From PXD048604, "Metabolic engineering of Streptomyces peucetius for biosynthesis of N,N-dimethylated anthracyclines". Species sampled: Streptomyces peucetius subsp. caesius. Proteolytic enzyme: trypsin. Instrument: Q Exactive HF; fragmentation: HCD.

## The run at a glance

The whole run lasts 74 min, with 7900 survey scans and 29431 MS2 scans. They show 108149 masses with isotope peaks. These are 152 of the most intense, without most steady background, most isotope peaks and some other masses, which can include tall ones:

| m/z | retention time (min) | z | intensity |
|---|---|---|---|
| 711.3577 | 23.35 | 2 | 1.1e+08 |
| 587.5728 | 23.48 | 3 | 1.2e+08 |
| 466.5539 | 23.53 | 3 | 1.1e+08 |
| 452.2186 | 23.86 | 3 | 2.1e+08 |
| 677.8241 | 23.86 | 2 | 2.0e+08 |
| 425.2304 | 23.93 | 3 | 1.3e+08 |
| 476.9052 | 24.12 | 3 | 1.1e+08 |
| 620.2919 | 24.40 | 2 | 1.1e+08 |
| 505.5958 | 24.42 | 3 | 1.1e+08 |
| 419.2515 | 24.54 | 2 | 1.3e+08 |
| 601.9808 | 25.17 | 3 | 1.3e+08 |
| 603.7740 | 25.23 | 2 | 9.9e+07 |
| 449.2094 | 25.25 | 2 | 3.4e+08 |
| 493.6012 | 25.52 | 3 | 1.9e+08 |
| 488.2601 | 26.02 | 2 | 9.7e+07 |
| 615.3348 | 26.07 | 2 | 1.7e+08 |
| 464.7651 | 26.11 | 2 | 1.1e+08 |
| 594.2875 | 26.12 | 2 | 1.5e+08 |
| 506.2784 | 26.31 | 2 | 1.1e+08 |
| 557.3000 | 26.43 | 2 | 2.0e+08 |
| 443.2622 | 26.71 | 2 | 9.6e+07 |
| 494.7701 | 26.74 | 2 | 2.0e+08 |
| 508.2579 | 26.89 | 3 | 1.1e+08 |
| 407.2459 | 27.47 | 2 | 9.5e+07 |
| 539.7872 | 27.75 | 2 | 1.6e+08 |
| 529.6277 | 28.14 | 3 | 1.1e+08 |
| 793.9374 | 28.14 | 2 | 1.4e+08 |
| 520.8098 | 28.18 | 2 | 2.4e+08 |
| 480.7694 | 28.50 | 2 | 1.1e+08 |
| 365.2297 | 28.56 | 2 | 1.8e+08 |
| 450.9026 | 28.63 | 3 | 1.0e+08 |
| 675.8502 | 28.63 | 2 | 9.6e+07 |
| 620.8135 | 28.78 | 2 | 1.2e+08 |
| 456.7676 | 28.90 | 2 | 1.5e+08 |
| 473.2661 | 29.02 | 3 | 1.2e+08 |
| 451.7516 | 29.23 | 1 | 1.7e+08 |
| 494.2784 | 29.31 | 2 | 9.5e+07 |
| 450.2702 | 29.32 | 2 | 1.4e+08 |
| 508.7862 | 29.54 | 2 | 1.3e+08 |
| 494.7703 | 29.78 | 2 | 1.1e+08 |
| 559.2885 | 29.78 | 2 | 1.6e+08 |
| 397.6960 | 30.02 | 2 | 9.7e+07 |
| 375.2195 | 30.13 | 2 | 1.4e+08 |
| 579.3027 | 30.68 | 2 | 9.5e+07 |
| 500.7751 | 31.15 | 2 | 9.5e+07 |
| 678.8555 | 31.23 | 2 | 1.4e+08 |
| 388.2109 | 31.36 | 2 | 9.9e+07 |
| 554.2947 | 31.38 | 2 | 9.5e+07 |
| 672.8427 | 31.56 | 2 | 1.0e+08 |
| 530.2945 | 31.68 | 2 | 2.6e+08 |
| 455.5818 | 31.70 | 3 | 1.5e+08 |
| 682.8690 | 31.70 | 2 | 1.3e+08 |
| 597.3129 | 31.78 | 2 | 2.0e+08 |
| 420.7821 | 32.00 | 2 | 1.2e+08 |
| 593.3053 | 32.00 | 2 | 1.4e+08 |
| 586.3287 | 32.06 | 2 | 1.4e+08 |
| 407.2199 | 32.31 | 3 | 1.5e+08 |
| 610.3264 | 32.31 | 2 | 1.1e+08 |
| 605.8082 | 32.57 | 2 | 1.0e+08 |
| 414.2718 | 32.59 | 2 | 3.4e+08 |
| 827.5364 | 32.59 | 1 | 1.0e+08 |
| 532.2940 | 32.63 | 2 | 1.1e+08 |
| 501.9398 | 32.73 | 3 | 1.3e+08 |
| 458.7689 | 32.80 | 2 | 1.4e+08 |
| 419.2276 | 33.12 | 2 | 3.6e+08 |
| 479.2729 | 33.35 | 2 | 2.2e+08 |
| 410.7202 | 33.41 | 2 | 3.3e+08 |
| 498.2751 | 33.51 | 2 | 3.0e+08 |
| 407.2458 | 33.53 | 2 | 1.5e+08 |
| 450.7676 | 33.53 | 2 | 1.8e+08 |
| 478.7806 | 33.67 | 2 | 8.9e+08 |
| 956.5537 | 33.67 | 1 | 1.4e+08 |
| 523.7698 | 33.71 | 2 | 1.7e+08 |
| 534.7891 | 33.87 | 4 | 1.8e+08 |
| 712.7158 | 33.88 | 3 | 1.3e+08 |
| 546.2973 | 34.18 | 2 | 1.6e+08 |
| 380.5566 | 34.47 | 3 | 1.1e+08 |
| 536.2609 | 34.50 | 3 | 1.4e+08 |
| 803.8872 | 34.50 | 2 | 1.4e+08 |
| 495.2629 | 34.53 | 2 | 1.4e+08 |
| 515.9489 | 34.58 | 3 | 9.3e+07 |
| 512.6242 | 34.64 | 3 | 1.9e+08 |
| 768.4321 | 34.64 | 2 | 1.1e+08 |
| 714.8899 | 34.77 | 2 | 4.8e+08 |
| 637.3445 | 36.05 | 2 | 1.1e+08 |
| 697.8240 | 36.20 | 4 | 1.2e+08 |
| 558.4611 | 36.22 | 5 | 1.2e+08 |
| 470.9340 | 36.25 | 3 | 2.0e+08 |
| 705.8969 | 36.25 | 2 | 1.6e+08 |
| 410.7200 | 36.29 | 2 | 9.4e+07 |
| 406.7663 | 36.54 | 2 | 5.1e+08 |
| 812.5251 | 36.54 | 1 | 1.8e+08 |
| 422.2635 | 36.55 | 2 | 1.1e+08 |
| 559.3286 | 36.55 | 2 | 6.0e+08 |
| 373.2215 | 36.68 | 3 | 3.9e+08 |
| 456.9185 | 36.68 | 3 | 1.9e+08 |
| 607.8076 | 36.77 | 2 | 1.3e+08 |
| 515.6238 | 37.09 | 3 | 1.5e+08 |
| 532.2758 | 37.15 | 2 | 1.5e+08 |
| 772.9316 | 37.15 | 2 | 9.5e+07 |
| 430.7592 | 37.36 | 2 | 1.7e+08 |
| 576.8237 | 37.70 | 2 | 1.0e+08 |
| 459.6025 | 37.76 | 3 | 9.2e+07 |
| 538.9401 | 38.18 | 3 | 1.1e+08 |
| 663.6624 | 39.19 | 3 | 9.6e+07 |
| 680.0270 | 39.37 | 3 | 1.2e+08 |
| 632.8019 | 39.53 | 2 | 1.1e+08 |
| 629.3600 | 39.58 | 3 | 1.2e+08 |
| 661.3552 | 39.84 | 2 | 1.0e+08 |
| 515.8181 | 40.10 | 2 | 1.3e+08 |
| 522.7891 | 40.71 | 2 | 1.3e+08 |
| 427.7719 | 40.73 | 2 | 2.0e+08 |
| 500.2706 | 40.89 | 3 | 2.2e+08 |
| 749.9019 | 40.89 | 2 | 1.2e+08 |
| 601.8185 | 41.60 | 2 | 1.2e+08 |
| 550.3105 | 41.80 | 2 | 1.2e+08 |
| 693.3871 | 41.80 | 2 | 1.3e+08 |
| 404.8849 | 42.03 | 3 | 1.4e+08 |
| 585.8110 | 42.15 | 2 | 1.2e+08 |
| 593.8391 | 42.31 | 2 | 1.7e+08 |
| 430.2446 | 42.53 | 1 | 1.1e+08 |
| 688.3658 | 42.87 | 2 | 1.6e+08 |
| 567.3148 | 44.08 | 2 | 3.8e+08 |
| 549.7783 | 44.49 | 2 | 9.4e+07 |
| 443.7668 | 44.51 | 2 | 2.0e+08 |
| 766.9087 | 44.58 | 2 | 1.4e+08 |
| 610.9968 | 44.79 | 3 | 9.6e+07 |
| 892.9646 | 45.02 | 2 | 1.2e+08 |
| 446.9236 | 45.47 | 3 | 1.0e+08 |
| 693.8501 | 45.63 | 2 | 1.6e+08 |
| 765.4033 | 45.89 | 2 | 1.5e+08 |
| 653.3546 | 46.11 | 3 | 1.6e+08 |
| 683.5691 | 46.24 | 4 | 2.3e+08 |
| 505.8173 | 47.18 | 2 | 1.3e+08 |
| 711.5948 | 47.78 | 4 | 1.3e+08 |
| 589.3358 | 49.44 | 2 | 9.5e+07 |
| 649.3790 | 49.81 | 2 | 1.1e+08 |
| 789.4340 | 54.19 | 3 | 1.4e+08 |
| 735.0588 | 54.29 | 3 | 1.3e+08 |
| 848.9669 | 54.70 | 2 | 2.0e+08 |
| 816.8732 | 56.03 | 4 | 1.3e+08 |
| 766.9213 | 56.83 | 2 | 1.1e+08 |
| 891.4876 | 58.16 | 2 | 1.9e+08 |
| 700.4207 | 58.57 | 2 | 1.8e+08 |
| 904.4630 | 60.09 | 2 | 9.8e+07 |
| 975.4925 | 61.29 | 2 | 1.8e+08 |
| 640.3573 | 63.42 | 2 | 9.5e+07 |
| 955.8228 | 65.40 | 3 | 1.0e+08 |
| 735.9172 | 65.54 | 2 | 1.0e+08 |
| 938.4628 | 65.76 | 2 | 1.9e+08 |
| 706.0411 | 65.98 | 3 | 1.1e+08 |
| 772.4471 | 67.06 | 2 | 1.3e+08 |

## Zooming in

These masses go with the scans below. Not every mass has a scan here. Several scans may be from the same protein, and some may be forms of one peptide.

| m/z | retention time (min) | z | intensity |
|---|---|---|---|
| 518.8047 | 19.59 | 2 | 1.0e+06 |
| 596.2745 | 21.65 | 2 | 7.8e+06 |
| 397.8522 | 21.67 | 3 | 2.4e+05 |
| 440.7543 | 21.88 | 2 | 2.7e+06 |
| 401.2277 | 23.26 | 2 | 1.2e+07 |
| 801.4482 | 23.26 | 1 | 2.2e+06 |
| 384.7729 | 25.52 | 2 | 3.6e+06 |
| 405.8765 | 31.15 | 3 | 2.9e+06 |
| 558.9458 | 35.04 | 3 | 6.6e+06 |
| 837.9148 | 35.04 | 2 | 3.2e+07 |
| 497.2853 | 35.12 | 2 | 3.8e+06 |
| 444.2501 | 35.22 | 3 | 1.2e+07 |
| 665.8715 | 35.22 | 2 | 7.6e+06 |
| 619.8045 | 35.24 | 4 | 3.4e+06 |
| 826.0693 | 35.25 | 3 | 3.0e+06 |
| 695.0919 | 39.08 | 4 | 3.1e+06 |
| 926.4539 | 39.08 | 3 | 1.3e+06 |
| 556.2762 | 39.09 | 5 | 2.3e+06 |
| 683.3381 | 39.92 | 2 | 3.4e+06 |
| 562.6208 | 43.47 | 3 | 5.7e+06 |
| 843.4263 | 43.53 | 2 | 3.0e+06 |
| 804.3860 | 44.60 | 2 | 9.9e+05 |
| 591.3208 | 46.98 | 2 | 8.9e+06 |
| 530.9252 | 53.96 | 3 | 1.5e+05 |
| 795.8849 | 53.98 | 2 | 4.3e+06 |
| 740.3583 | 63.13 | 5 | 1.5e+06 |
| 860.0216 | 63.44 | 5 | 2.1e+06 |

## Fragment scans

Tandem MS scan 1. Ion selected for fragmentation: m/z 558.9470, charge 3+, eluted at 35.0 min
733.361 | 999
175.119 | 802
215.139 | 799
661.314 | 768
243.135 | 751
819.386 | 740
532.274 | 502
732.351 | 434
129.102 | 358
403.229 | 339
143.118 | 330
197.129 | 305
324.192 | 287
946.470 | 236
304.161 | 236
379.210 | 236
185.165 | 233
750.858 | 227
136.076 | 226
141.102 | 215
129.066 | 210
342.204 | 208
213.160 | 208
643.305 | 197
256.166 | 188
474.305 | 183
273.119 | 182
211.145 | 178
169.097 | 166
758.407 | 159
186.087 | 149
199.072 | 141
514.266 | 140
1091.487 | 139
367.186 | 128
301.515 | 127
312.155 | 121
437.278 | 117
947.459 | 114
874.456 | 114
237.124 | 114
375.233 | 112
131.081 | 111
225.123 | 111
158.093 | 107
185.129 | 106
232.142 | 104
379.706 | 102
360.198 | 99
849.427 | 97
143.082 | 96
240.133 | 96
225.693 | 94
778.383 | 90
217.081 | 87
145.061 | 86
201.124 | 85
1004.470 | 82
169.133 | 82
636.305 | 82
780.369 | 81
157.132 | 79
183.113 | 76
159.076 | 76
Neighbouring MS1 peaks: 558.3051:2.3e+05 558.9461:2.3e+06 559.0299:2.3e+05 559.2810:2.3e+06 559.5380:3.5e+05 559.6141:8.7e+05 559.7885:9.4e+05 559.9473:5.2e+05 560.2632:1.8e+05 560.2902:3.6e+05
Best candidate: EIVLESGQSAEEVER (confidence 99%)
Source protein: DUF3107 domain-containing protein (OGH68_24140, A0ABY6IB80)
What each peak is: 175.119 (y1), 304.161 (y2), 403.229 (y3), 532.274 (y4), 661.314 (y5), 732.351 (y6), 819.386 (y7), 947.459 (y8), 1004.470 (y9), 1091.487 (y10), 243.135 (b2), 342.204 (b3), 158.093 (y1-NH3), 514.266 (y4-H2O), 643.305 (y5-H2O), 225.123 (b2-H2O), 324.192 (b3-H2O), 437.278 (b4-H2O), 215.139 (a2), 131.081 (internal SA-CO), 145.061 (internal SG), 159.076 (internal SA), 185.165 (internal IV-CO), 186.087 (internal GQ), 199.072 (internal ES-H2O), 213.160 (internal IV), 217.081 (internal ES), 273.119 (internal SGQ)

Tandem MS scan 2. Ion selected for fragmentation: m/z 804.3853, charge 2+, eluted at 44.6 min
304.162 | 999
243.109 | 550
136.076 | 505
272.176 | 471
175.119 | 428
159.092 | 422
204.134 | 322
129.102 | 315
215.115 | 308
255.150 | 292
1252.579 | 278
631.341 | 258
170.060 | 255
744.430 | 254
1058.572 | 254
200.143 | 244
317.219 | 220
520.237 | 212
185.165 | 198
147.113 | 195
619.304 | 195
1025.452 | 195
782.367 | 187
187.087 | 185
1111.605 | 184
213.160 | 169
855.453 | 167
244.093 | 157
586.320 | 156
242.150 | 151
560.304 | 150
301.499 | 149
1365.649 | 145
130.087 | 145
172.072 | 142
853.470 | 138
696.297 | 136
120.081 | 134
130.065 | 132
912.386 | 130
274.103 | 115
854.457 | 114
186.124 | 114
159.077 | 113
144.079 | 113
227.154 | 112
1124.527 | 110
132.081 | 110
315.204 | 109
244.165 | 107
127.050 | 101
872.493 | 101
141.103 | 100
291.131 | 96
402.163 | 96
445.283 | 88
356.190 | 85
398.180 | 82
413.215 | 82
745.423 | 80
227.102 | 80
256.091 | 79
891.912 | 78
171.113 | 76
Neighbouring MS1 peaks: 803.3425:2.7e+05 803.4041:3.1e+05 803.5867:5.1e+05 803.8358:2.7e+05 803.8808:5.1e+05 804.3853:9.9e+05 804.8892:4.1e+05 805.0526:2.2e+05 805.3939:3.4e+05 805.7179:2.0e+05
Best candidate: TGDQM(ox)WQLADQLGK isolated at M+1 (confidence 99%)
Source protein: Pyruvate dehydrogenase E1 component (aceE, A0ABY6I4F2)
What each peak is: 147.113 (y1), 204.134 (y2), 317.219 (y3), 445.283 (y4), 560.304 (y5), 631.341 (y6), 744.430 (y7), 872.493 (y8), 1058.572 (y9), 159.077 (b2), 274.103 (b3), 402.163 (b4), 129.102 (y1-H2O), 130.087 (y1-NH3), 186.124 (y2-H2O), 855.453 (y8-NH3), 256.091 (b3-H2O), 159.092 (immonium W)

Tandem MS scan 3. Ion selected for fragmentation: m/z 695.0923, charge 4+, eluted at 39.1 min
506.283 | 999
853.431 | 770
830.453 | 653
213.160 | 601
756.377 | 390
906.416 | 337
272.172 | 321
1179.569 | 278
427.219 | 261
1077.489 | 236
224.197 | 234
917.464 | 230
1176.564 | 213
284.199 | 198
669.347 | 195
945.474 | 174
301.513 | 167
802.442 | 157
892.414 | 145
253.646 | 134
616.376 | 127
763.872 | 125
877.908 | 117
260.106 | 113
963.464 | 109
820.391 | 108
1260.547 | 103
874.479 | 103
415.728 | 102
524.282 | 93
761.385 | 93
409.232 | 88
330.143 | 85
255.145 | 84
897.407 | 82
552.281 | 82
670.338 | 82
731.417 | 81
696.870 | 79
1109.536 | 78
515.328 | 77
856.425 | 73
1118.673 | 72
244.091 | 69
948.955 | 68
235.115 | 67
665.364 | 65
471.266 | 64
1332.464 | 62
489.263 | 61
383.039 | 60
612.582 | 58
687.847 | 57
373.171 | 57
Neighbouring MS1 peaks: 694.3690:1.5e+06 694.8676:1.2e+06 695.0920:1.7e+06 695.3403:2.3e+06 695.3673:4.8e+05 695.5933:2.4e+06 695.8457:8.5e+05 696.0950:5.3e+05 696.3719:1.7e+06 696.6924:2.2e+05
Best candidate: LTEAHLDNFRQEAGGN(deam)GLPSYPHPR (confidence 55%) / LTEAHLDN(deam)FRQEAGGNGLPSYPHPR (confidence 25%) / anything else (confidence 20%)
The fragments leave the site open.
Source protein: Pyruvate dehydrogenase E1 component (aceE, A0ABY6I4F2), if the peptide is right
What each peak is under the best match: 272.172 (y2), 409.232 (y3), 506.283 (y4), 253.646 (y4^2+), 669.347 (y5), 756.377 (y6), 853.431 (y7), 427.219 (y7^2+), 552.281 (b5), 665.364 (b6), 820.391 (b15^2+), 877.908 (b16^2+), 906.416 (b17^2+), 255.145 (y2-NH3), 489.263 (y4-NH3), 897.407 (b17-H2O^2+), 524.282 (a5)

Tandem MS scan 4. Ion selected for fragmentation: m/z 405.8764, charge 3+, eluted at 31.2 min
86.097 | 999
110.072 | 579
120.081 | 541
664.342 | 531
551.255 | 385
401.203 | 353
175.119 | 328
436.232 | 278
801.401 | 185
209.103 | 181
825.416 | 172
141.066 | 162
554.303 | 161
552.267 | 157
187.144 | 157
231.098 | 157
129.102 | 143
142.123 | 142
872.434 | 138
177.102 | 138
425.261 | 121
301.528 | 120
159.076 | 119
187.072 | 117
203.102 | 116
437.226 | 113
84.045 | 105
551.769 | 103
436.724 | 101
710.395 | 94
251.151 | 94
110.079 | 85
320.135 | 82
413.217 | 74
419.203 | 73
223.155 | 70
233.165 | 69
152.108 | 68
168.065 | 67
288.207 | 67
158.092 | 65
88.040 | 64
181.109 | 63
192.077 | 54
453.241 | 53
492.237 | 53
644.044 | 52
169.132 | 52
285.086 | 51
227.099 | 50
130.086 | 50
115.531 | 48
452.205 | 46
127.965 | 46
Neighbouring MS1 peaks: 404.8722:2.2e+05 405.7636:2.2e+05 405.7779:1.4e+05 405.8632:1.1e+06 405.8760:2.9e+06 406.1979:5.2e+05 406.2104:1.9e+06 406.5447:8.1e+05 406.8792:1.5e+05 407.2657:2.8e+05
Best candidate: LTEAHLDNFR (confidence 99%)
Source protein: Pyruvate dehydrogenase E1 component (aceE, A0ABY6I4F2)
What each peak is: 175.119 (y1), 436.232 (y3), 551.255 (y4), 664.342 (y5), 801.401 (y6), 401.203 (y6^2+), 872.434 (y7), 436.724 (y7^2+), 551.769 (y9^2+), 158.092 (y1-NH3), 419.203 (y3-NH3), 492.237 (y8-H2O^2+), 187.144 (a2), 181.109 (internal AH-CO), 203.102 (internal TE-CO), 209.103 (internal AH), 223.155 (internal HL-CO), 231.098 (internal TE), 251.151 (internal HL), 84.045 (immonium E-H2O), 86.097 (immonium L/I), 88.040 (immonium D), 110.072 (immonium H), 120.081 (immonium F)
Looks chimeric with: ADGFDGVEHLR (3+), giving 187.072 (b2), 425.261 (y3), 554.303 (y4), 710.395 (y6), 825.416 (y7)

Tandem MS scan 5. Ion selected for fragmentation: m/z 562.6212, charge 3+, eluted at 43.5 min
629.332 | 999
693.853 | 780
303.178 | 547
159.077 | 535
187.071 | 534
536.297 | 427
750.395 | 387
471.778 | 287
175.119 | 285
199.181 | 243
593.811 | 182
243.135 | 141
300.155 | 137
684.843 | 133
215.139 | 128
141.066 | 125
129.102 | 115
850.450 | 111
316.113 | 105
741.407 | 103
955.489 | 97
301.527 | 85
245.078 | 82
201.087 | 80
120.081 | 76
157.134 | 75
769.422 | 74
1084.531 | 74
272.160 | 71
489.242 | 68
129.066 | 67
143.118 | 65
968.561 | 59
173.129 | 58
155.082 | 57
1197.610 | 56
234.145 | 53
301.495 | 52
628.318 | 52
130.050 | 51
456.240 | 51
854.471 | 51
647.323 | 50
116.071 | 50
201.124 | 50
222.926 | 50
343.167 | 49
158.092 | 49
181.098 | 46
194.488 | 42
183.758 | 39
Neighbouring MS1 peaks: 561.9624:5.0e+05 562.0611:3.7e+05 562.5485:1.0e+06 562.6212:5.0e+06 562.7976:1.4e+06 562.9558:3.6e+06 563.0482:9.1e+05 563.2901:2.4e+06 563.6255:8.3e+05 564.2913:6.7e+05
Best candidate: DALEADEALLRGEQR (confidence 99%)
Source protein: Pyruvate dehydrogenase E1 component (aceE, A0ABY6I4F2)
What each peak is: 175.119 (y1), 303.178 (y2), 489.242 (y4), 471.778 (y8^2+), 536.297 (y9^2+), 593.811 (y10^2+), 629.332 (y11^2+), 693.853 (y12^2+), 750.395 (y13^2+), 187.071 (b2), 300.155 (b3), 1197.610 (b11), 158.092 (y1-NH3), 628.318 (y5-NH3), 741.407 (y6-NH3), 684.843 (y12-H2O^2+), 159.077 (a2), 272.160 (a3), 201.087 (internal EA), 215.139 (internal LE-CO), 243.135 (internal LE), 245.078 (internal DE), 316.113 (internal EAD)

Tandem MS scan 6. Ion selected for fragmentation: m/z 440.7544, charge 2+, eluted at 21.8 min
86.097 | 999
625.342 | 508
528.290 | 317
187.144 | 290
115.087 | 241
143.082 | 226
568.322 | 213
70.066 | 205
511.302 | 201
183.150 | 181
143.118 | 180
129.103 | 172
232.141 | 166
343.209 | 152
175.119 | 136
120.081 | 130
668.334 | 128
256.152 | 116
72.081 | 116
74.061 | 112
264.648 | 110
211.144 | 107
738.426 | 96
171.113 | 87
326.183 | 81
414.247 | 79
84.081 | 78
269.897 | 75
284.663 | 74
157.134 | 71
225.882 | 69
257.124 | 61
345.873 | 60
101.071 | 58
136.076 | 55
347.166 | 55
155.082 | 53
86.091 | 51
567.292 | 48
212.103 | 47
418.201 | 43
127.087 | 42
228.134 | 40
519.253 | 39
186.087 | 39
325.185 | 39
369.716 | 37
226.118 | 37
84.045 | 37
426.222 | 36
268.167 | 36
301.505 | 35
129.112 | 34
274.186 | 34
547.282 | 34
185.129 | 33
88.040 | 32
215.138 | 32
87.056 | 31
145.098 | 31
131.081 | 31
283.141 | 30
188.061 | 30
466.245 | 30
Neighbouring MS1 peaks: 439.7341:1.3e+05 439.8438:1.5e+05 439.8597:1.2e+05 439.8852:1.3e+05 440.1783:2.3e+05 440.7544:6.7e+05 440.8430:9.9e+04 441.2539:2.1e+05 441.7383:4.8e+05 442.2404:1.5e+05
Best candidate: AALGGPAPAR (confidence 99%)
Source protein: Pyruvate dehydrogenase E1 component (aceE, A0ABY6I4F2)
What each peak is: 175.119 (y1), 343.209 (y3), 414.247 (y4), 511.302 (y5), 256.152 (y5^2+), 568.322 (y6), 284.663 (y6^2+), 625.342 (y7), 738.426 (y8), 369.716 (y8^2+), 143.082 (b2), 326.183 (y3-NH3), 115.087 (a2), 127.087 (internal GP-CO), 143.118 (internal LG-CO), 155.082 (internal GP), 157.134 (internal AL-CO), 171.113 (internal LG), 185.129 (internal AL), 212.103 (internal GGP), 226.118 (internal GPA), 228.134 (internal LGG), 283.141 (internal GGPA), 325.185 (internal LGGP), 70.066 (immonium P), 86.097 (immonium L/I), 129.112 (immonium R)

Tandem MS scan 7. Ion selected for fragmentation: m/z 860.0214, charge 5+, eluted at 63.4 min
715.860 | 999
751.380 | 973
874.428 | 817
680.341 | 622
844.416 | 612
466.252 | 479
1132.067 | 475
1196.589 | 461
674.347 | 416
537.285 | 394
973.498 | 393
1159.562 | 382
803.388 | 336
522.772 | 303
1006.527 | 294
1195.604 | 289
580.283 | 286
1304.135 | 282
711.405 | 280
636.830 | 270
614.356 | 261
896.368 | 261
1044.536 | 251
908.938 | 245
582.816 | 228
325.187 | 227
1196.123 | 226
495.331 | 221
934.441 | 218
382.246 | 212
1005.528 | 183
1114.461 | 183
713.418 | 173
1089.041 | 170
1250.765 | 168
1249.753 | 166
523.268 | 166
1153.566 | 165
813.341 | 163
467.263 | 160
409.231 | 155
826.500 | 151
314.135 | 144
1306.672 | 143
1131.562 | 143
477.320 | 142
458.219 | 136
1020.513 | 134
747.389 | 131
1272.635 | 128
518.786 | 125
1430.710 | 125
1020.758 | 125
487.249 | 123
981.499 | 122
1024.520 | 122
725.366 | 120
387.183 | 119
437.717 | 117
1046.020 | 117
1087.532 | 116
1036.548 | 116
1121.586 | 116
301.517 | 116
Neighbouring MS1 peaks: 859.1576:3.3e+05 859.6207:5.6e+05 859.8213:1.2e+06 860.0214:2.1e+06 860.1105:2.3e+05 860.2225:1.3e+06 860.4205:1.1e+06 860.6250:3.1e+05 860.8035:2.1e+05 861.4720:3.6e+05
Best candidate: TDPVGKLPSELDQLPDRDAEETAEWAASLDAVAEHAGPHR isolated at M+2 (confidence 99%)
Source protein: Pyruvate dehydrogenase E1 component (aceE, A0ABY6I4F2)
What each peak is: 409.231 (y3), 466.252 (y4), 537.285 (y5), 674.347 (y6), 803.388 (y7), 874.428 (y8), 437.717 (y8^2+), 973.498 (y9), 487.249 (y9^2+), 1044.536 (y10), 522.772 (y10^2+), 1159.562 (y11), 580.283 (y11^2+), 1272.635 (y12), 636.830 (y12^2+), 680.341 (y13^2+), 1430.710 (y14), 715.860 (y14^2+), 751.380 (y15^2+), 844.416 (y16^2+), 908.938 (y17^2+), 934.441 (y26^3+), 314.135 (b3), 711.405 (b7), 1024.520 (b10), 747.389 (b14^2+), 1089.041 (b20^2+), 1153.566 (b21^2+), 1304.135 (b24^2+), 1006.527 (b10-H2O), 382.246 (internal PVGK), 495.331 (internal PVGKL)

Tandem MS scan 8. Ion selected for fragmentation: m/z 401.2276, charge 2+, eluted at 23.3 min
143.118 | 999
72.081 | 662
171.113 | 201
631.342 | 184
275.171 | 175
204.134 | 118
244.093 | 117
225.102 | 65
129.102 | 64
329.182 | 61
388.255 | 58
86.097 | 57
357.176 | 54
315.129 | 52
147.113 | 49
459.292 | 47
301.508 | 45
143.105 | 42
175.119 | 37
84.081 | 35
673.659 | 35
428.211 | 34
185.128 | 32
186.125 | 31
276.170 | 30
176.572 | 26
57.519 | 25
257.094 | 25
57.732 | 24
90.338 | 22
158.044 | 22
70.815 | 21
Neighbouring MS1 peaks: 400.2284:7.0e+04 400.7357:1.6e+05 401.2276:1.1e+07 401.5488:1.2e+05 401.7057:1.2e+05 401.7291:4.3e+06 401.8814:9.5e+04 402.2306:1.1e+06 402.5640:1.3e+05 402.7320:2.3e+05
Best candidate: AVGDALAGK (confidence 99%)
Source protein: DUF3107 domain-containing protein (OGH68_24140, A0ABY6IB80)
What each peak is: 147.113 (y1), 204.134 (y2), 275.171 (y3), 388.255 (y4), 459.292 (y5), 631.342 (y7), 171.113 (b2), 129.102 (y1-H2O), 186.125 (y2-H2O), 143.118 (a2), 185.128 (internal AL), 244.093 (internal GDA), 357.176 (internal GDAL), 72.081 (immonium V), 84.081 (immonium K-NH3), 86.097 (immonium L/I)

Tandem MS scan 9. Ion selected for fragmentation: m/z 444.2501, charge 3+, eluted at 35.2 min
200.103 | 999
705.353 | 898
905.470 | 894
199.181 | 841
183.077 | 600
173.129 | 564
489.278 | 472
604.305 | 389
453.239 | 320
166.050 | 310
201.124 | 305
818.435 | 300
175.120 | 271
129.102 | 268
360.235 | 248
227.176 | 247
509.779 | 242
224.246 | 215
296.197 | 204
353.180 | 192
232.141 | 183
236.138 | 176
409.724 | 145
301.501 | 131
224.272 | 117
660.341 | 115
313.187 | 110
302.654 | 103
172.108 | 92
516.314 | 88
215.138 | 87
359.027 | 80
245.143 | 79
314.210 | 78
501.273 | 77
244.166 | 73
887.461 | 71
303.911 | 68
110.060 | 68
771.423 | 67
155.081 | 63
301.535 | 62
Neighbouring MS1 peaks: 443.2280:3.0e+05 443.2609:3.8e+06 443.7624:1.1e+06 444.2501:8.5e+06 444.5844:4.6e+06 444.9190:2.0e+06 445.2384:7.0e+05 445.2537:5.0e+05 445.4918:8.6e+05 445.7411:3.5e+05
Best candidate: AQLLSLTDEKGR (confidence 99%)
Source protein: DUF3107 domain-containing protein (OGH68_24140, A0ABY6IB80)
What each peak is: 175.120 (y1), 232.141 (y2), 360.235 (y3), 489.278 (y4), 245.143 (y4^2+), 604.305 (y5), 302.654 (y5^2+), 705.353 (y6), 353.180 (y6^2+), 818.435 (y7), 409.724 (y7^2+), 905.470 (y8), 453.239 (y8^2+), 509.779 (y9^2+), 200.103 (b2), 313.187 (b3), 236.138 (y4-H2O^2+), 887.461 (y8-H2O), 501.273 (y9-NH3^2+), 183.077 (b2-NH3), 172.108 (a2), 173.129 (internal LS-CO), 199.181 (internal LL-CO), 201.124 (internal LS), 215.138 (internal LT), 227.176 (internal LL), 296.197 (internal LLS-H2O), 314.210 (internal LLS)

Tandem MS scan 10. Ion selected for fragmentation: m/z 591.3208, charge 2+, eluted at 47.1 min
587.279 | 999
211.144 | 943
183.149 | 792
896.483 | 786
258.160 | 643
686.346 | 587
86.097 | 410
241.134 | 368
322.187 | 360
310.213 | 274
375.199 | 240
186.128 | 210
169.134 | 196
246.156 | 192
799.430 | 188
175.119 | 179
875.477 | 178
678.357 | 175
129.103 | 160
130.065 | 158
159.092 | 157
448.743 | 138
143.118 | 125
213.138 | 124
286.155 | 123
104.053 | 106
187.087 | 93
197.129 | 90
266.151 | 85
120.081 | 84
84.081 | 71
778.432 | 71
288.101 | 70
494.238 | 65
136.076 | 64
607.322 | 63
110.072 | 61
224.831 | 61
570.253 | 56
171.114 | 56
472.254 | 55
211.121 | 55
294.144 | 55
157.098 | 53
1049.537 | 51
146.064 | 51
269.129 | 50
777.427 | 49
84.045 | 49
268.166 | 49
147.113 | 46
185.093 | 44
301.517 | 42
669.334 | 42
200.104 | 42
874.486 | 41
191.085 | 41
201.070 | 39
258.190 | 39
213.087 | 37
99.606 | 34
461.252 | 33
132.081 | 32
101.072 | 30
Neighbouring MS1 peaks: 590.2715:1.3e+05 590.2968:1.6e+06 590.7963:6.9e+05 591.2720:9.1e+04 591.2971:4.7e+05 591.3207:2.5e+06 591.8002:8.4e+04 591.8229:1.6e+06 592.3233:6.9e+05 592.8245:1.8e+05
Best candidate: WVPIVPDEAR (confidence 99%)
Source protein: Pyruvate dehydrogenase E1 component (aceE, A0ABY6I4F2)
What each peak is: 175.119 (y1), 246.156 (y2), 375.199 (y3), 587.279 (y5), 294.144 (y5^2+), 686.346 (y6), 799.430 (y7), 896.483 (y8), 448.743 (y8^2+), 286.155 (b2), 570.253 (y5-NH3), 258.160 (a2), 169.134 (internal VP-CO), 183.149 (internal PI-CO), 185.093 (internal PD-CO), 197.129 (internal VP), 211.144 (internal PI), 213.087 (internal PD), 310.213 (internal VPI), 84.045 (immonium E-H2O), 86.097 (immonium L/I), 159.092 (immonium W)

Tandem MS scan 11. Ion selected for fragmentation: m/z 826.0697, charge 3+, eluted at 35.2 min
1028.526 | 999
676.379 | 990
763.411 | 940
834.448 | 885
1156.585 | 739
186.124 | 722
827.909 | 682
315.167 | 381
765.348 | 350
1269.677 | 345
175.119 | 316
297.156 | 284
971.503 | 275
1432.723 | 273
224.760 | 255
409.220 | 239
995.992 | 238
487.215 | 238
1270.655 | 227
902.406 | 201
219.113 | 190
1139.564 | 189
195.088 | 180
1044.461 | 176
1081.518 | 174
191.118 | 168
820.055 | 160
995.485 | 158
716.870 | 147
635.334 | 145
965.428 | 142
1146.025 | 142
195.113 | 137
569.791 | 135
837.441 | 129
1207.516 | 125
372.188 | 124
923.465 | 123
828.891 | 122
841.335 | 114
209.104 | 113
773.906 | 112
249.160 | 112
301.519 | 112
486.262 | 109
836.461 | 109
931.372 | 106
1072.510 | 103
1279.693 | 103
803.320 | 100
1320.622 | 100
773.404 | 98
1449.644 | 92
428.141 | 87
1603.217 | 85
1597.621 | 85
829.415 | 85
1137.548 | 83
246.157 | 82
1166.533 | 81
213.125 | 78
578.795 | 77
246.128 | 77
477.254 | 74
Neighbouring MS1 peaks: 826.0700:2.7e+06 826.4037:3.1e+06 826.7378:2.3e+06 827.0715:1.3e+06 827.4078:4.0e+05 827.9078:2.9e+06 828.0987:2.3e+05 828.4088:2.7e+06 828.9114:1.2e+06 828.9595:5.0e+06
Best candidate: GKEGDGSGDQLYIQGHASPGIYAR (confidence 99%)
Source protein: Pyruvate dehydrogenase E1 component (aceE, A0ABY6I4F2)
What each peak is: 175.119 (y1), 246.157 (y2), 409.220 (y3), 676.379 (y6), 763.411 (y7), 834.448 (y8), 971.503 (y9), 486.262 (y9^2+), 1028.526 (y10), 1156.585 (y11), 578.795 (y11^2+), 1269.677 (y12), 635.334 (y12^2+), 1432.723 (y13), 716.870 (y13^2+), 773.404 (y14^2+), 837.441 (y15^2+), 923.465 (y17^2+), 995.485 (y19^2+), 1081.518 (y21^2+), 1146.025 (y22^2+), 186.124 (b2), 315.167 (b3), 372.188 (b4), 487.215 (b5), 803.320 (b9), 931.372 (b10), 1044.461 (b11), 1207.516 (b12), 1320.622 (b13), 477.254 (y9-H2O^2+), 1139.564 (y11-NH3), 569.791 (y11-H2O^2+), 1072.510 (y21-H2O^2+), 297.156 (b3-H2O), 820.055 (precursor-H2O^3+), 195.088 (internal GH), 209.104 (internal HA), 773.906 (y14^2+ isotope), 995.992 (y19^2+ isotope)

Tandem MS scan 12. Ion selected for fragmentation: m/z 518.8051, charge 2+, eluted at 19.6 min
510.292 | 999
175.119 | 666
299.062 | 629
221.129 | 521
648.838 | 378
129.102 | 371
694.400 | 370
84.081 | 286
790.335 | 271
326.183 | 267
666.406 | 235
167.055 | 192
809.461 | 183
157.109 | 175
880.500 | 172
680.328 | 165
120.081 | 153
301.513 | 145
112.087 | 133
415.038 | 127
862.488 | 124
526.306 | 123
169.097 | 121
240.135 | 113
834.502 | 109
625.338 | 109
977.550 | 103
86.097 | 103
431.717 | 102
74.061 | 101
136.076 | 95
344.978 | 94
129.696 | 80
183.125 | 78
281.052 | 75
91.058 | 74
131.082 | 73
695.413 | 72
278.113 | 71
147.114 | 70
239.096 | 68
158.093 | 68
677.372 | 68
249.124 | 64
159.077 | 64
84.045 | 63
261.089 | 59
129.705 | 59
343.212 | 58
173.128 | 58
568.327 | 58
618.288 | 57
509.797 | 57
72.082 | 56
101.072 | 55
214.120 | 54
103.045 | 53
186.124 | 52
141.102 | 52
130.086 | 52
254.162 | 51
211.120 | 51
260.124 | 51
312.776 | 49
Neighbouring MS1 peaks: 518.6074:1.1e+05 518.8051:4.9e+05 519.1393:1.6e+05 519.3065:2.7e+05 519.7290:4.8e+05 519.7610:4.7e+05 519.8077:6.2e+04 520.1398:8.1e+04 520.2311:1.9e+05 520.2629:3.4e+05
Compared with scan 6, the neutral mass is about 156.10 Da heavier. Recurring here: scan 6's y1, y3, y6 and y7.
Best candidate: RAALGGPAPAR (confidence 99%)
Source protein: Pyruvate dehydrogenase E1 component (aceE, A0ABY6I4F2)
What each peak is: 175.119 (y1), 343.212 (y3), 568.327 (y6), 625.338 (y7), 809.461 (y9), 880.500 (y10), 526.306 (b6), 694.400 (b8), 862.488 (b10), 157.109 (y1-H2O), 158.093 (y1-NH3), 326.183 (y3-NH3), 211.120 (b2-NH3), 677.372 (b8-NH3), 666.406 (a8), 509.797 (precursor-H2O^2+), 510.292 (precursor-NH3^2+), 240.135 (internal APA), 86.097 (immonium L/I), 112.087 (immonium R-NH3)

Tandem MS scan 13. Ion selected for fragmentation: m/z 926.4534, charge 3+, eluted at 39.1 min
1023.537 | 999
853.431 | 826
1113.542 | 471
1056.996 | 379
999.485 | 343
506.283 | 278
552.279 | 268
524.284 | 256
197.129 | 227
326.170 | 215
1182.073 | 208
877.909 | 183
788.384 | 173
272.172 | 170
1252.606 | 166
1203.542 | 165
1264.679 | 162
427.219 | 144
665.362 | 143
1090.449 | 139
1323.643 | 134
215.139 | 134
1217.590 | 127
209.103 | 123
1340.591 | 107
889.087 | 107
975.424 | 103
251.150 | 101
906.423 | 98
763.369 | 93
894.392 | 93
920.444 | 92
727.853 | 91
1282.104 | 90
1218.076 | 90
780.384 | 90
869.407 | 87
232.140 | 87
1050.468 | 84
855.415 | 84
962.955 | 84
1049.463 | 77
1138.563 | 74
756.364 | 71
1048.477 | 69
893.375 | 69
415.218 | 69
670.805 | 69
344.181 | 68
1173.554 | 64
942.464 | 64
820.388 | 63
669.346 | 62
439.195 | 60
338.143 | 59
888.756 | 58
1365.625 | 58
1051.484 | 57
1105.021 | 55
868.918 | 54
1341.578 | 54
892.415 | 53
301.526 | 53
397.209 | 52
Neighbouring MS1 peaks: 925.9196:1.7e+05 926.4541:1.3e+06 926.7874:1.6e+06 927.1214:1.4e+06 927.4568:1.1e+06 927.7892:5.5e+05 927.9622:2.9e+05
Best candidate: LTEAHLDNFRQEAGGN(deam)GLPSYPHPR (confidence 99%)
Source protein: Pyruvate dehydrogenase E1 component (aceE, A0ABY6I4F2)
What each peak is: 272.172 (y2), 506.283 (y4), 669.346 (y5), 853.431 (y7), 427.219 (y7^2+), 1023.537 (y9), 1138.563 (y10), 1252.606 (y12), 1323.643 (y13), 868.918 (y16^2+), 942.464 (y17^2+), 999.485 (y18^2+), 1056.996 (y19^2+), 1113.542 (y20^2+), 1182.073 (y21^2+), 1217.590 (y22^2+), 1282.104 (y23^2+), 888.756 (y24^3+), 215.139 (b2), 344.181 (b3), 415.218 (b4), 552.279 (b5), 665.362 (b6), 780.384 (b7), 727.853 (b12^2+), 763.369 (b13^2+), 820.388 (b15^2+), 877.909 (b16^2+), 906.423 (b17^2+), 962.955 (b18^2+), 1048.477 (y19-NH3^2+), 1105.021 (y20-NH3^2+), 1173.554 (y21-NH3^2+), 197.129 (b2-H2O), 326.170 (b3-H2O), 397.209 (b4-H2O), 524.284 (a5), 920.444 (precursor-H2O^3+), 209.103 (internal AH), 251.150 (internal HL), 338.143 (internal EAH), 439.195 (internal TEAH), 889.087 (y24^3+ isotope)

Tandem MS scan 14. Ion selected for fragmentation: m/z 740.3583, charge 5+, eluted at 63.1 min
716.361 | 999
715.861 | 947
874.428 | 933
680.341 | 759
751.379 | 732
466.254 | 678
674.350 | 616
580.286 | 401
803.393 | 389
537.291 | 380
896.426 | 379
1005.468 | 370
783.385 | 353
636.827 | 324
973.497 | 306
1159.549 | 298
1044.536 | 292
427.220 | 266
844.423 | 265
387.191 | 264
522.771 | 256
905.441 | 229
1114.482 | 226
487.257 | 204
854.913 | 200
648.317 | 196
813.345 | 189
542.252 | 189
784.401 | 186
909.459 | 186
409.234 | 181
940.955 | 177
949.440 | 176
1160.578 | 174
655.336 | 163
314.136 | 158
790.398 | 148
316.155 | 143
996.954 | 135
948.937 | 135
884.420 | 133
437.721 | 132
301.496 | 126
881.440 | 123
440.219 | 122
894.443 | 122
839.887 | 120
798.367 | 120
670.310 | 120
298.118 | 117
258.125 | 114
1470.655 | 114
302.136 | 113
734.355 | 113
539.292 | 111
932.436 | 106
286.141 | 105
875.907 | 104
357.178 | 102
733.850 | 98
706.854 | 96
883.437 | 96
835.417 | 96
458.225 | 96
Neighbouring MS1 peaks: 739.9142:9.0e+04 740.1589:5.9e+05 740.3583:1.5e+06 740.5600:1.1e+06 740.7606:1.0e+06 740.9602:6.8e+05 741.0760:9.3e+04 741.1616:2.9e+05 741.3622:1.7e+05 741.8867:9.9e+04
Best candidate: LPSELDQLPDRDAEETAEWAASLDAVAEHAGPHR isolated at M+1 (confidence 99%)
Source protein: Pyruvate dehydrogenase E1 component (aceE, A0ABY6I4F2)
What each peak is: 409.234 (y3), 466.254 (y4), 537.291 (y5), 674.350 (y6), 803.393 (y7), 874.428 (y8), 437.721 (y8^2+), 973.497 (y9), 487.257 (y9^2+), 1044.536 (y10), 522.771 (y10^2+), 1159.549 (y11), 580.286 (y11^2+), 387.191 (y11^3+), 636.827 (y12^2+), 680.341 (y13^2+), 715.861 (y14^2+), 751.379 (y15^2+), 844.423 (y16^2+), 427.220 (b4), 655.336 (b6), 783.385 (b7), 790.398 (b14^2+), 854.913 (b15^2+), 905.441 (b16^2+), 940.955 (b17^2+), 1005.468 (b18^2+), 706.854 (y14-H2O^2+), 835.417 (y16-H2O^2+), 896.426 (b16-H2O^2+), 932.436 (b17-NH3^2+), 996.954 (b18-NH3^2+), 258.125 (internal WA), 286.141 (internal DAV), 302.136 (internal ETA), 314.136 (internal PSE), 357.178 (internal LDQ), 670.310 (internal PSELDQ), 716.361 (y14^2+ isotope)

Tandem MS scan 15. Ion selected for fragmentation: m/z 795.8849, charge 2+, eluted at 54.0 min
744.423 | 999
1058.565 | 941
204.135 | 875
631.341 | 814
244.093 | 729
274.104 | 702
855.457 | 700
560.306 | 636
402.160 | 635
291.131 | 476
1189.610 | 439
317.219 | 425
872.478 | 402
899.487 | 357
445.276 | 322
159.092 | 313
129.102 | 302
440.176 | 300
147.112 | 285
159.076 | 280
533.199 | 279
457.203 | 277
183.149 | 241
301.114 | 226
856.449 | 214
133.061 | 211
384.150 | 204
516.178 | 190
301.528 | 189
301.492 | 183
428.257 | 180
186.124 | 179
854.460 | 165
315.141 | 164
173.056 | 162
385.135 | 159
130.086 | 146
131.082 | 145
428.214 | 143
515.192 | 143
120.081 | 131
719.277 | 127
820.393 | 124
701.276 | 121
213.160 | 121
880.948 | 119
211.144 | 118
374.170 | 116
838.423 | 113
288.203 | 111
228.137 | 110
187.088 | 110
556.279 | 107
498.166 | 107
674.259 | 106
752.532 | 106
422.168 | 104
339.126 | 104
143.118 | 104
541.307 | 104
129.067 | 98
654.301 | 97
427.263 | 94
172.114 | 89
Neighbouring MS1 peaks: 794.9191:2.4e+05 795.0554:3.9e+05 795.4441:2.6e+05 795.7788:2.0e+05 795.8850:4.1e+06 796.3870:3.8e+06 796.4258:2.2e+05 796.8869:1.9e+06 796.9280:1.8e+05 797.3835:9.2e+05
Best candidate: TGDQMWQLADQLGK (confidence 99%)
Source protein: Pyruvate dehydrogenase E1 component (aceE, A0ABY6I4F2)
What each peak is: 147.112 (y1), 204.135 (y2), 317.219 (y3), 445.276 (y4), 560.306 (y5), 631.341 (y6), 744.423 (y7), 872.478 (y8), 1058.565 (y9), 1189.610 (y10), 159.076 (b2), 274.104 (b3), 402.160 (b4), 533.199 (b5), 719.277 (b6), 129.102 (y1-H2O), 130.086 (y1-NH3), 186.124 (y2-H2O), 427.263 (y4-H2O), 428.257 (y4-NH3), 854.460 (y8-H2O), 855.457 (y8-NH3), 384.150 (b4-H2O), 385.135 (b4-NH3), 515.192 (b5-H2O), 516.178 (b5-NH3), 701.276 (b6-H2O), 131.082 (a2), 374.170 (a4), 173.056 (internal GD), 244.093 (internal DQ), 301.114 (internal GDQ), 428.214 (internal QLAD), 159.092 (immonium W)

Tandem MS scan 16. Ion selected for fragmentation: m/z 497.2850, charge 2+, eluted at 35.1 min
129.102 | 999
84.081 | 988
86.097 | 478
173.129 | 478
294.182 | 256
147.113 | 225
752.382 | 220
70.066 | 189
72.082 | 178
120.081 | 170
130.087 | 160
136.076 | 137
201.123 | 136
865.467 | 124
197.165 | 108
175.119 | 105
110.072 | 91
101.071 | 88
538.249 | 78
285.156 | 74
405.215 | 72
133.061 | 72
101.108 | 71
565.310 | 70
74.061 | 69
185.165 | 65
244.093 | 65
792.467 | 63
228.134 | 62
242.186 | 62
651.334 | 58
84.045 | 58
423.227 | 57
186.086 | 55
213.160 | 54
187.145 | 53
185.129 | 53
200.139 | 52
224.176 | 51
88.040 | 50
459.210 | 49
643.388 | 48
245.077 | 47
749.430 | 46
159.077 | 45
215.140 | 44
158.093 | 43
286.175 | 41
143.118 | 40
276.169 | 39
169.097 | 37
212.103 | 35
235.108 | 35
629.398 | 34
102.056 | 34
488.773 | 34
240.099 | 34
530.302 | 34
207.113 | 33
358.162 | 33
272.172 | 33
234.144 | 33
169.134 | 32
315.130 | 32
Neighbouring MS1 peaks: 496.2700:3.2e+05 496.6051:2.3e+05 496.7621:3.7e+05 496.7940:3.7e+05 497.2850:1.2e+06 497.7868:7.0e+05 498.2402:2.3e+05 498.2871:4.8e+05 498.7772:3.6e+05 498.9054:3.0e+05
Best candidate: KLTIDEFK (confidence 99%)
Source protein: Pyruvate dehydrogenase E1 component (aceE, A0ABY6I4F2)
What each peak is: 147.113 (y1), 294.182 (y2), 423.227 (y3), 538.249 (y4), 651.334 (y5), 752.382 (y6), 865.467 (y7), 242.186 (b2), 286.175 (b5^2+), 129.102 (y1-H2O), 130.087 (y1-NH3), 276.169 (y2-H2O), 405.215 (y3-H2O), 224.176 (b2-H2O), 101.108 (a1), 488.773 (precursor-NH3^2+), 358.162 (internal IDE), 459.210 (internal TIDE), 74.061 (immonium T), 84.045 (immonium E-H2O), 84.081 (immonium K-NH3), 86.097 (immonium L/I), 88.040 (immonium D), 102.056 (immonium E), 120.081 (immonium F)

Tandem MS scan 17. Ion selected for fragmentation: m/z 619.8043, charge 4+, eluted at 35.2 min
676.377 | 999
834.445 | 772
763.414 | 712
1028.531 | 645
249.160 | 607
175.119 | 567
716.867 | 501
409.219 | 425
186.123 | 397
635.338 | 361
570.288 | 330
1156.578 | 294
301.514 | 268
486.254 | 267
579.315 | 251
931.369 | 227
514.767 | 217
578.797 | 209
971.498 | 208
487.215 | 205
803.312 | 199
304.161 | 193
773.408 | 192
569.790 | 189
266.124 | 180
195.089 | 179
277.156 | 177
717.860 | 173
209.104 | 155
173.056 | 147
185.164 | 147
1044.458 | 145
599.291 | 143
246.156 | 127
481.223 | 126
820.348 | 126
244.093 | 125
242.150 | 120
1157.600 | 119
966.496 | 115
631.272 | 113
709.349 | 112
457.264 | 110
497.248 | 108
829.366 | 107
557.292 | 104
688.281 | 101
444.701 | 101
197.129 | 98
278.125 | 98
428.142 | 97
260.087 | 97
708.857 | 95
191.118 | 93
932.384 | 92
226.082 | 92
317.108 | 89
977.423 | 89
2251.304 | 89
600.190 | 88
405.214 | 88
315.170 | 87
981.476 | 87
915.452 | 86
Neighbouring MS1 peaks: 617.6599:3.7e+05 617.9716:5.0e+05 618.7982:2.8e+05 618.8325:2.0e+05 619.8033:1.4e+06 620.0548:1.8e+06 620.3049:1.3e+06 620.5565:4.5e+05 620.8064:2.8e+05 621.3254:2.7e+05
The same neutral mass as scan 11, at another charge and at about the same time. The peaks in common include that scan's y9, y9^2+, y10, y11, y11^2+, y12^2+, y13^2+ and y14^2+.
Best candidate: GKEGDGSGDQLYIQGHASPGIYAR (confidence 99%)
Source protein: Pyruvate dehydrogenase E1 component (aceE, A0ABY6I4F2)
What each peak is: 175.119 (y1), 246.156 (y2), 409.219 (y3), 579.315 (y5), 676.377 (y6), 763.414 (y7), 834.445 (y8), 971.498 (y9), 486.254 (y9^2+), 1028.531 (y10), 514.767 (y10^2+), 1156.578 (y11), 578.797 (y11^2+), 635.338 (y12^2+), 716.867 (y13^2+), 773.408 (y14^2+), 186.123 (b2), 315.170 (b3), 487.215 (b5), 631.272 (b7), 688.281 (b8), 803.312 (b9), 931.369 (b10), 1044.458 (b11), 569.790 (y11-H2O^2+), 570.288 (y11-NH3^2+), 173.056 (internal GD), 195.089 (internal GH), 209.104 (internal HA), 242.150 (internal QL), 244.093 (internal DQ), 249.160 (internal LY-CO), 260.087 (internal DGS), 266.124 (internal GHA), 277.156 (internal LY), 317.108 (internal GDGS), 405.214 (internal QLY)

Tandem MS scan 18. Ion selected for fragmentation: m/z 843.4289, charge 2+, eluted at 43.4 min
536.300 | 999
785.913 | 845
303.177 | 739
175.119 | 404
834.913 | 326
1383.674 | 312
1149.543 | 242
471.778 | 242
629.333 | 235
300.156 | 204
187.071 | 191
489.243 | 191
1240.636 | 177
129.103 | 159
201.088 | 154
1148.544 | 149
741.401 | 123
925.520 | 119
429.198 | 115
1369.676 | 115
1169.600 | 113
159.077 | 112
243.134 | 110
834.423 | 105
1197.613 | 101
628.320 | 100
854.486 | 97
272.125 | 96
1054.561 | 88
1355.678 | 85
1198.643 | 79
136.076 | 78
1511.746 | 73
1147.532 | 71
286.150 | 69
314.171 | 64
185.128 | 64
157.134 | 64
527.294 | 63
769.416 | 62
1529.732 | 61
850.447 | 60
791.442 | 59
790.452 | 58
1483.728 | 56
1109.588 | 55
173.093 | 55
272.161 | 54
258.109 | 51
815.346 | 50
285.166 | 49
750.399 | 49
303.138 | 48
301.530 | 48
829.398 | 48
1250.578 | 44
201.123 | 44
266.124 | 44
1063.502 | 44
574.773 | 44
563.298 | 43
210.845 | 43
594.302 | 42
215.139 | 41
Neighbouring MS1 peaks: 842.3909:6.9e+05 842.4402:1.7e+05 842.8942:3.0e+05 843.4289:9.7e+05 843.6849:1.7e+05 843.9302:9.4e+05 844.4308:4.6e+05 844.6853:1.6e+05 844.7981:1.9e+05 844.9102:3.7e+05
The same neutral mass as scan 5, in a different charge state and at about the same time. Recurring here: scan 5's b11, y1, y2, y4, y8^2+, y9^2+, y11^2+ and y13^2+.
Best candidate: DALEADEALLRGEQR (confidence 99%)
Source protein: Pyruvate dehydrogenase E1 component (aceE, A0ABY6I4F2)
What each peak is: 175.119 (y1), 303.177 (y2), 489.243 (y4), 471.778 (y8^2+), 536.300 (y9^2+), 629.333 (y11^2+), 750.399 (y13^2+), 785.913 (y14^2+), 187.071 (b2), 300.156 (b3), 429.198 (b4), 815.346 (b8), 1197.613 (b11), 1383.674 (b13), 1511.746 (b14), 285.166 (y2-H2O), 286.150 (y2-NH3), 628.320 (y5-NH3), 741.401 (y6-NH3), 854.486 (y7-NH3), 925.520 (y8-NH3), 1054.561 (y9-NH3), 527.294 (y9-H2O^2+), 1169.600 (y10-NH3), 1240.636 (y11-NH3), 1369.676 (y12-NH3), 159.077 (a2), 272.161 (a3), 1355.678 (a13), 834.423 (precursor-H2O^2+), 834.913 (precursor-NH3^2+), 157.134 (internal AL-CO), 173.093 (internal EA-CO), 185.128 (internal AL), 201.088 (internal EA), 215.139 (internal LE-CO), 243.134 (internal LE), 258.109 (internal EQ), 314.171 (internal ALE)

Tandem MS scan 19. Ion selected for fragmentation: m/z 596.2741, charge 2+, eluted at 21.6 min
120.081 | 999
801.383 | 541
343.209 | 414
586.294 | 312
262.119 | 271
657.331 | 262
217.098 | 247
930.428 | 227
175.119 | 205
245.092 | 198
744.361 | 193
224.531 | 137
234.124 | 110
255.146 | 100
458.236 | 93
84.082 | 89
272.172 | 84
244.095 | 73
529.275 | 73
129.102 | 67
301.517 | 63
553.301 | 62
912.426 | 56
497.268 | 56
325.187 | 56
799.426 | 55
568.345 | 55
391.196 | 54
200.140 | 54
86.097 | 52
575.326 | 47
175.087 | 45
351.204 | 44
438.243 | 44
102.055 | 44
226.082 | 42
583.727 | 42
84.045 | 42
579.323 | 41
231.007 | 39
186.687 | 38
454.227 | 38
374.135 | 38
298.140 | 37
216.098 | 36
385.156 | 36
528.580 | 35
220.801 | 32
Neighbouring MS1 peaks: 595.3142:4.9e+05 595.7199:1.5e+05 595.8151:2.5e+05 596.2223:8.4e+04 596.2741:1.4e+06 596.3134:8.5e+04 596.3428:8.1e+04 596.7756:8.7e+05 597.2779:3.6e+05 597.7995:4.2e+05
Best candidate: FNEGSAGADAPR (confidence 99%)
Source protein: Pyruvate dehydrogenase E1 component (aceE, A0ABY6I4F2)
What each peak is: 175.119 (y1), 272.172 (y2), 343.209 (y3), 458.236 (y4), 529.275 (y5), 586.294 (y6), 657.331 (y7), 744.361 (y8), 801.383 (y9), 930.428 (y10), 262.119 (b2), 255.146 (y2-NH3), 245.092 (b2-NH3), 374.135 (b3-NH3), 234.124 (a2), 216.098 (internal GSA), 226.082 (internal NE-H2O), 244.095 (internal NE), 84.045 (immonium E-H2O), 102.055 (immonium E), 120.081 (immonium F)

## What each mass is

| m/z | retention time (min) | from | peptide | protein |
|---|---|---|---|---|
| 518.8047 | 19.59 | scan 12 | RAALGGPAPAR | aceE |
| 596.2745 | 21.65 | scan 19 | FNEGSAGADAPR | aceE |
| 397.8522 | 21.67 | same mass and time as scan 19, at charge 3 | FNEGSAGADAPR | aceE |
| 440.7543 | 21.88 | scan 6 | AALGGPAPAR | aceE |
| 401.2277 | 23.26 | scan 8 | AVGDALAGK | DUF3107 domain-containing protein (A0ABY6IB80) |
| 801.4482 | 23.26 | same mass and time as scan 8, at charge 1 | AVGDALAGK | DUF3107 domain-containing protein (A0ABY6IB80) |
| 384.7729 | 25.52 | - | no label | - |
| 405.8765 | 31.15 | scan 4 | LTEAHLDNFR | aceE |
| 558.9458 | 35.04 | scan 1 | EIVLESGQSAEEVER | DUF3107 domain-containing protein (A0ABY6IB80) |
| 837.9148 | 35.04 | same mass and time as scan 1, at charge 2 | EIVLESGQSAEEVER | DUF3107 domain-containing protein (A0ABY6IB80) |
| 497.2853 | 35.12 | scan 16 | KLTIDEFK | aceE |
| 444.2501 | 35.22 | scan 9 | AQLLSLTDEKGR | DUF3107 domain-containing protein (A0ABY6IB80) |
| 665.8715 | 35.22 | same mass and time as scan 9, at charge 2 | AQLLSLTDEKGR | DUF3107 domain-containing protein (A0ABY6IB80) |
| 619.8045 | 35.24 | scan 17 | GKEGDGSGDQLYIQGHASPGIYAR | aceE |
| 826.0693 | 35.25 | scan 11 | GKEGDGSGDQLYIQGHASPGIYAR | aceE |
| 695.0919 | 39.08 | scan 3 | LTEAHLDNFRQEAGGN(deam)GLPSYPHPR (uncertain) | aceE, if the peptide is right |
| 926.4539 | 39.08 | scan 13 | LTEAHLDNFRQEAGGN(deam)GLPSYPHPR | aceE |
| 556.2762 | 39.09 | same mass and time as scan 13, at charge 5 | LTEAHLDNFRQEAGGN(deam)GLPSYPHPR | aceE |
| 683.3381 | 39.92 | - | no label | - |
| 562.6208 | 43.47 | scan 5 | DALEADEALLRGEQR | aceE |
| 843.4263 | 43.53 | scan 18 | DALEADEALLRGEQR | aceE |
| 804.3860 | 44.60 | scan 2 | TGDQM(ox)WQLADQLGK isolated at M+1 | aceE |
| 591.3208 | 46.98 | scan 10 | WVPIVPDEAR | aceE |
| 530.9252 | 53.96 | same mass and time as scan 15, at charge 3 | TGDQMWQLADQLGK | aceE |
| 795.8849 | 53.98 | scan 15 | TGDQMWQLADQLGK | aceE |
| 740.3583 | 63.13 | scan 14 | LPSELDQLPDRDAEETAEWAASLDAVAEHAGPHR isolated at M+1 | aceE |
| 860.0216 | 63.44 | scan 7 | TDPVGKLPSELDQLPDRDAEETAEWAASLDAVAEHAGPHR isolated at M+2 | aceE |

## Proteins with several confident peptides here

- Scans 1, 8 and 9: 3 peptides of DUF3107 domain-containing protein (OGH68_24140, A0ABY6IB80). These scans cover residues 13-48 of its 75 residues.
- Scans 2, 4, 5, 6, 7, 10, 11, 12, 13, 14, 15, 16, 17, 18 and 19: 12 peptides of Pyruvate dehydrogenase E1 component (aceE, A0ABY6I4F2). These scans cover residues 2-41, 134-157, 164-188, 421-428, 467-477, 528-537, 620-633, 729-740 and 782-796 of its 889 residues. Scan 3 may belong here too.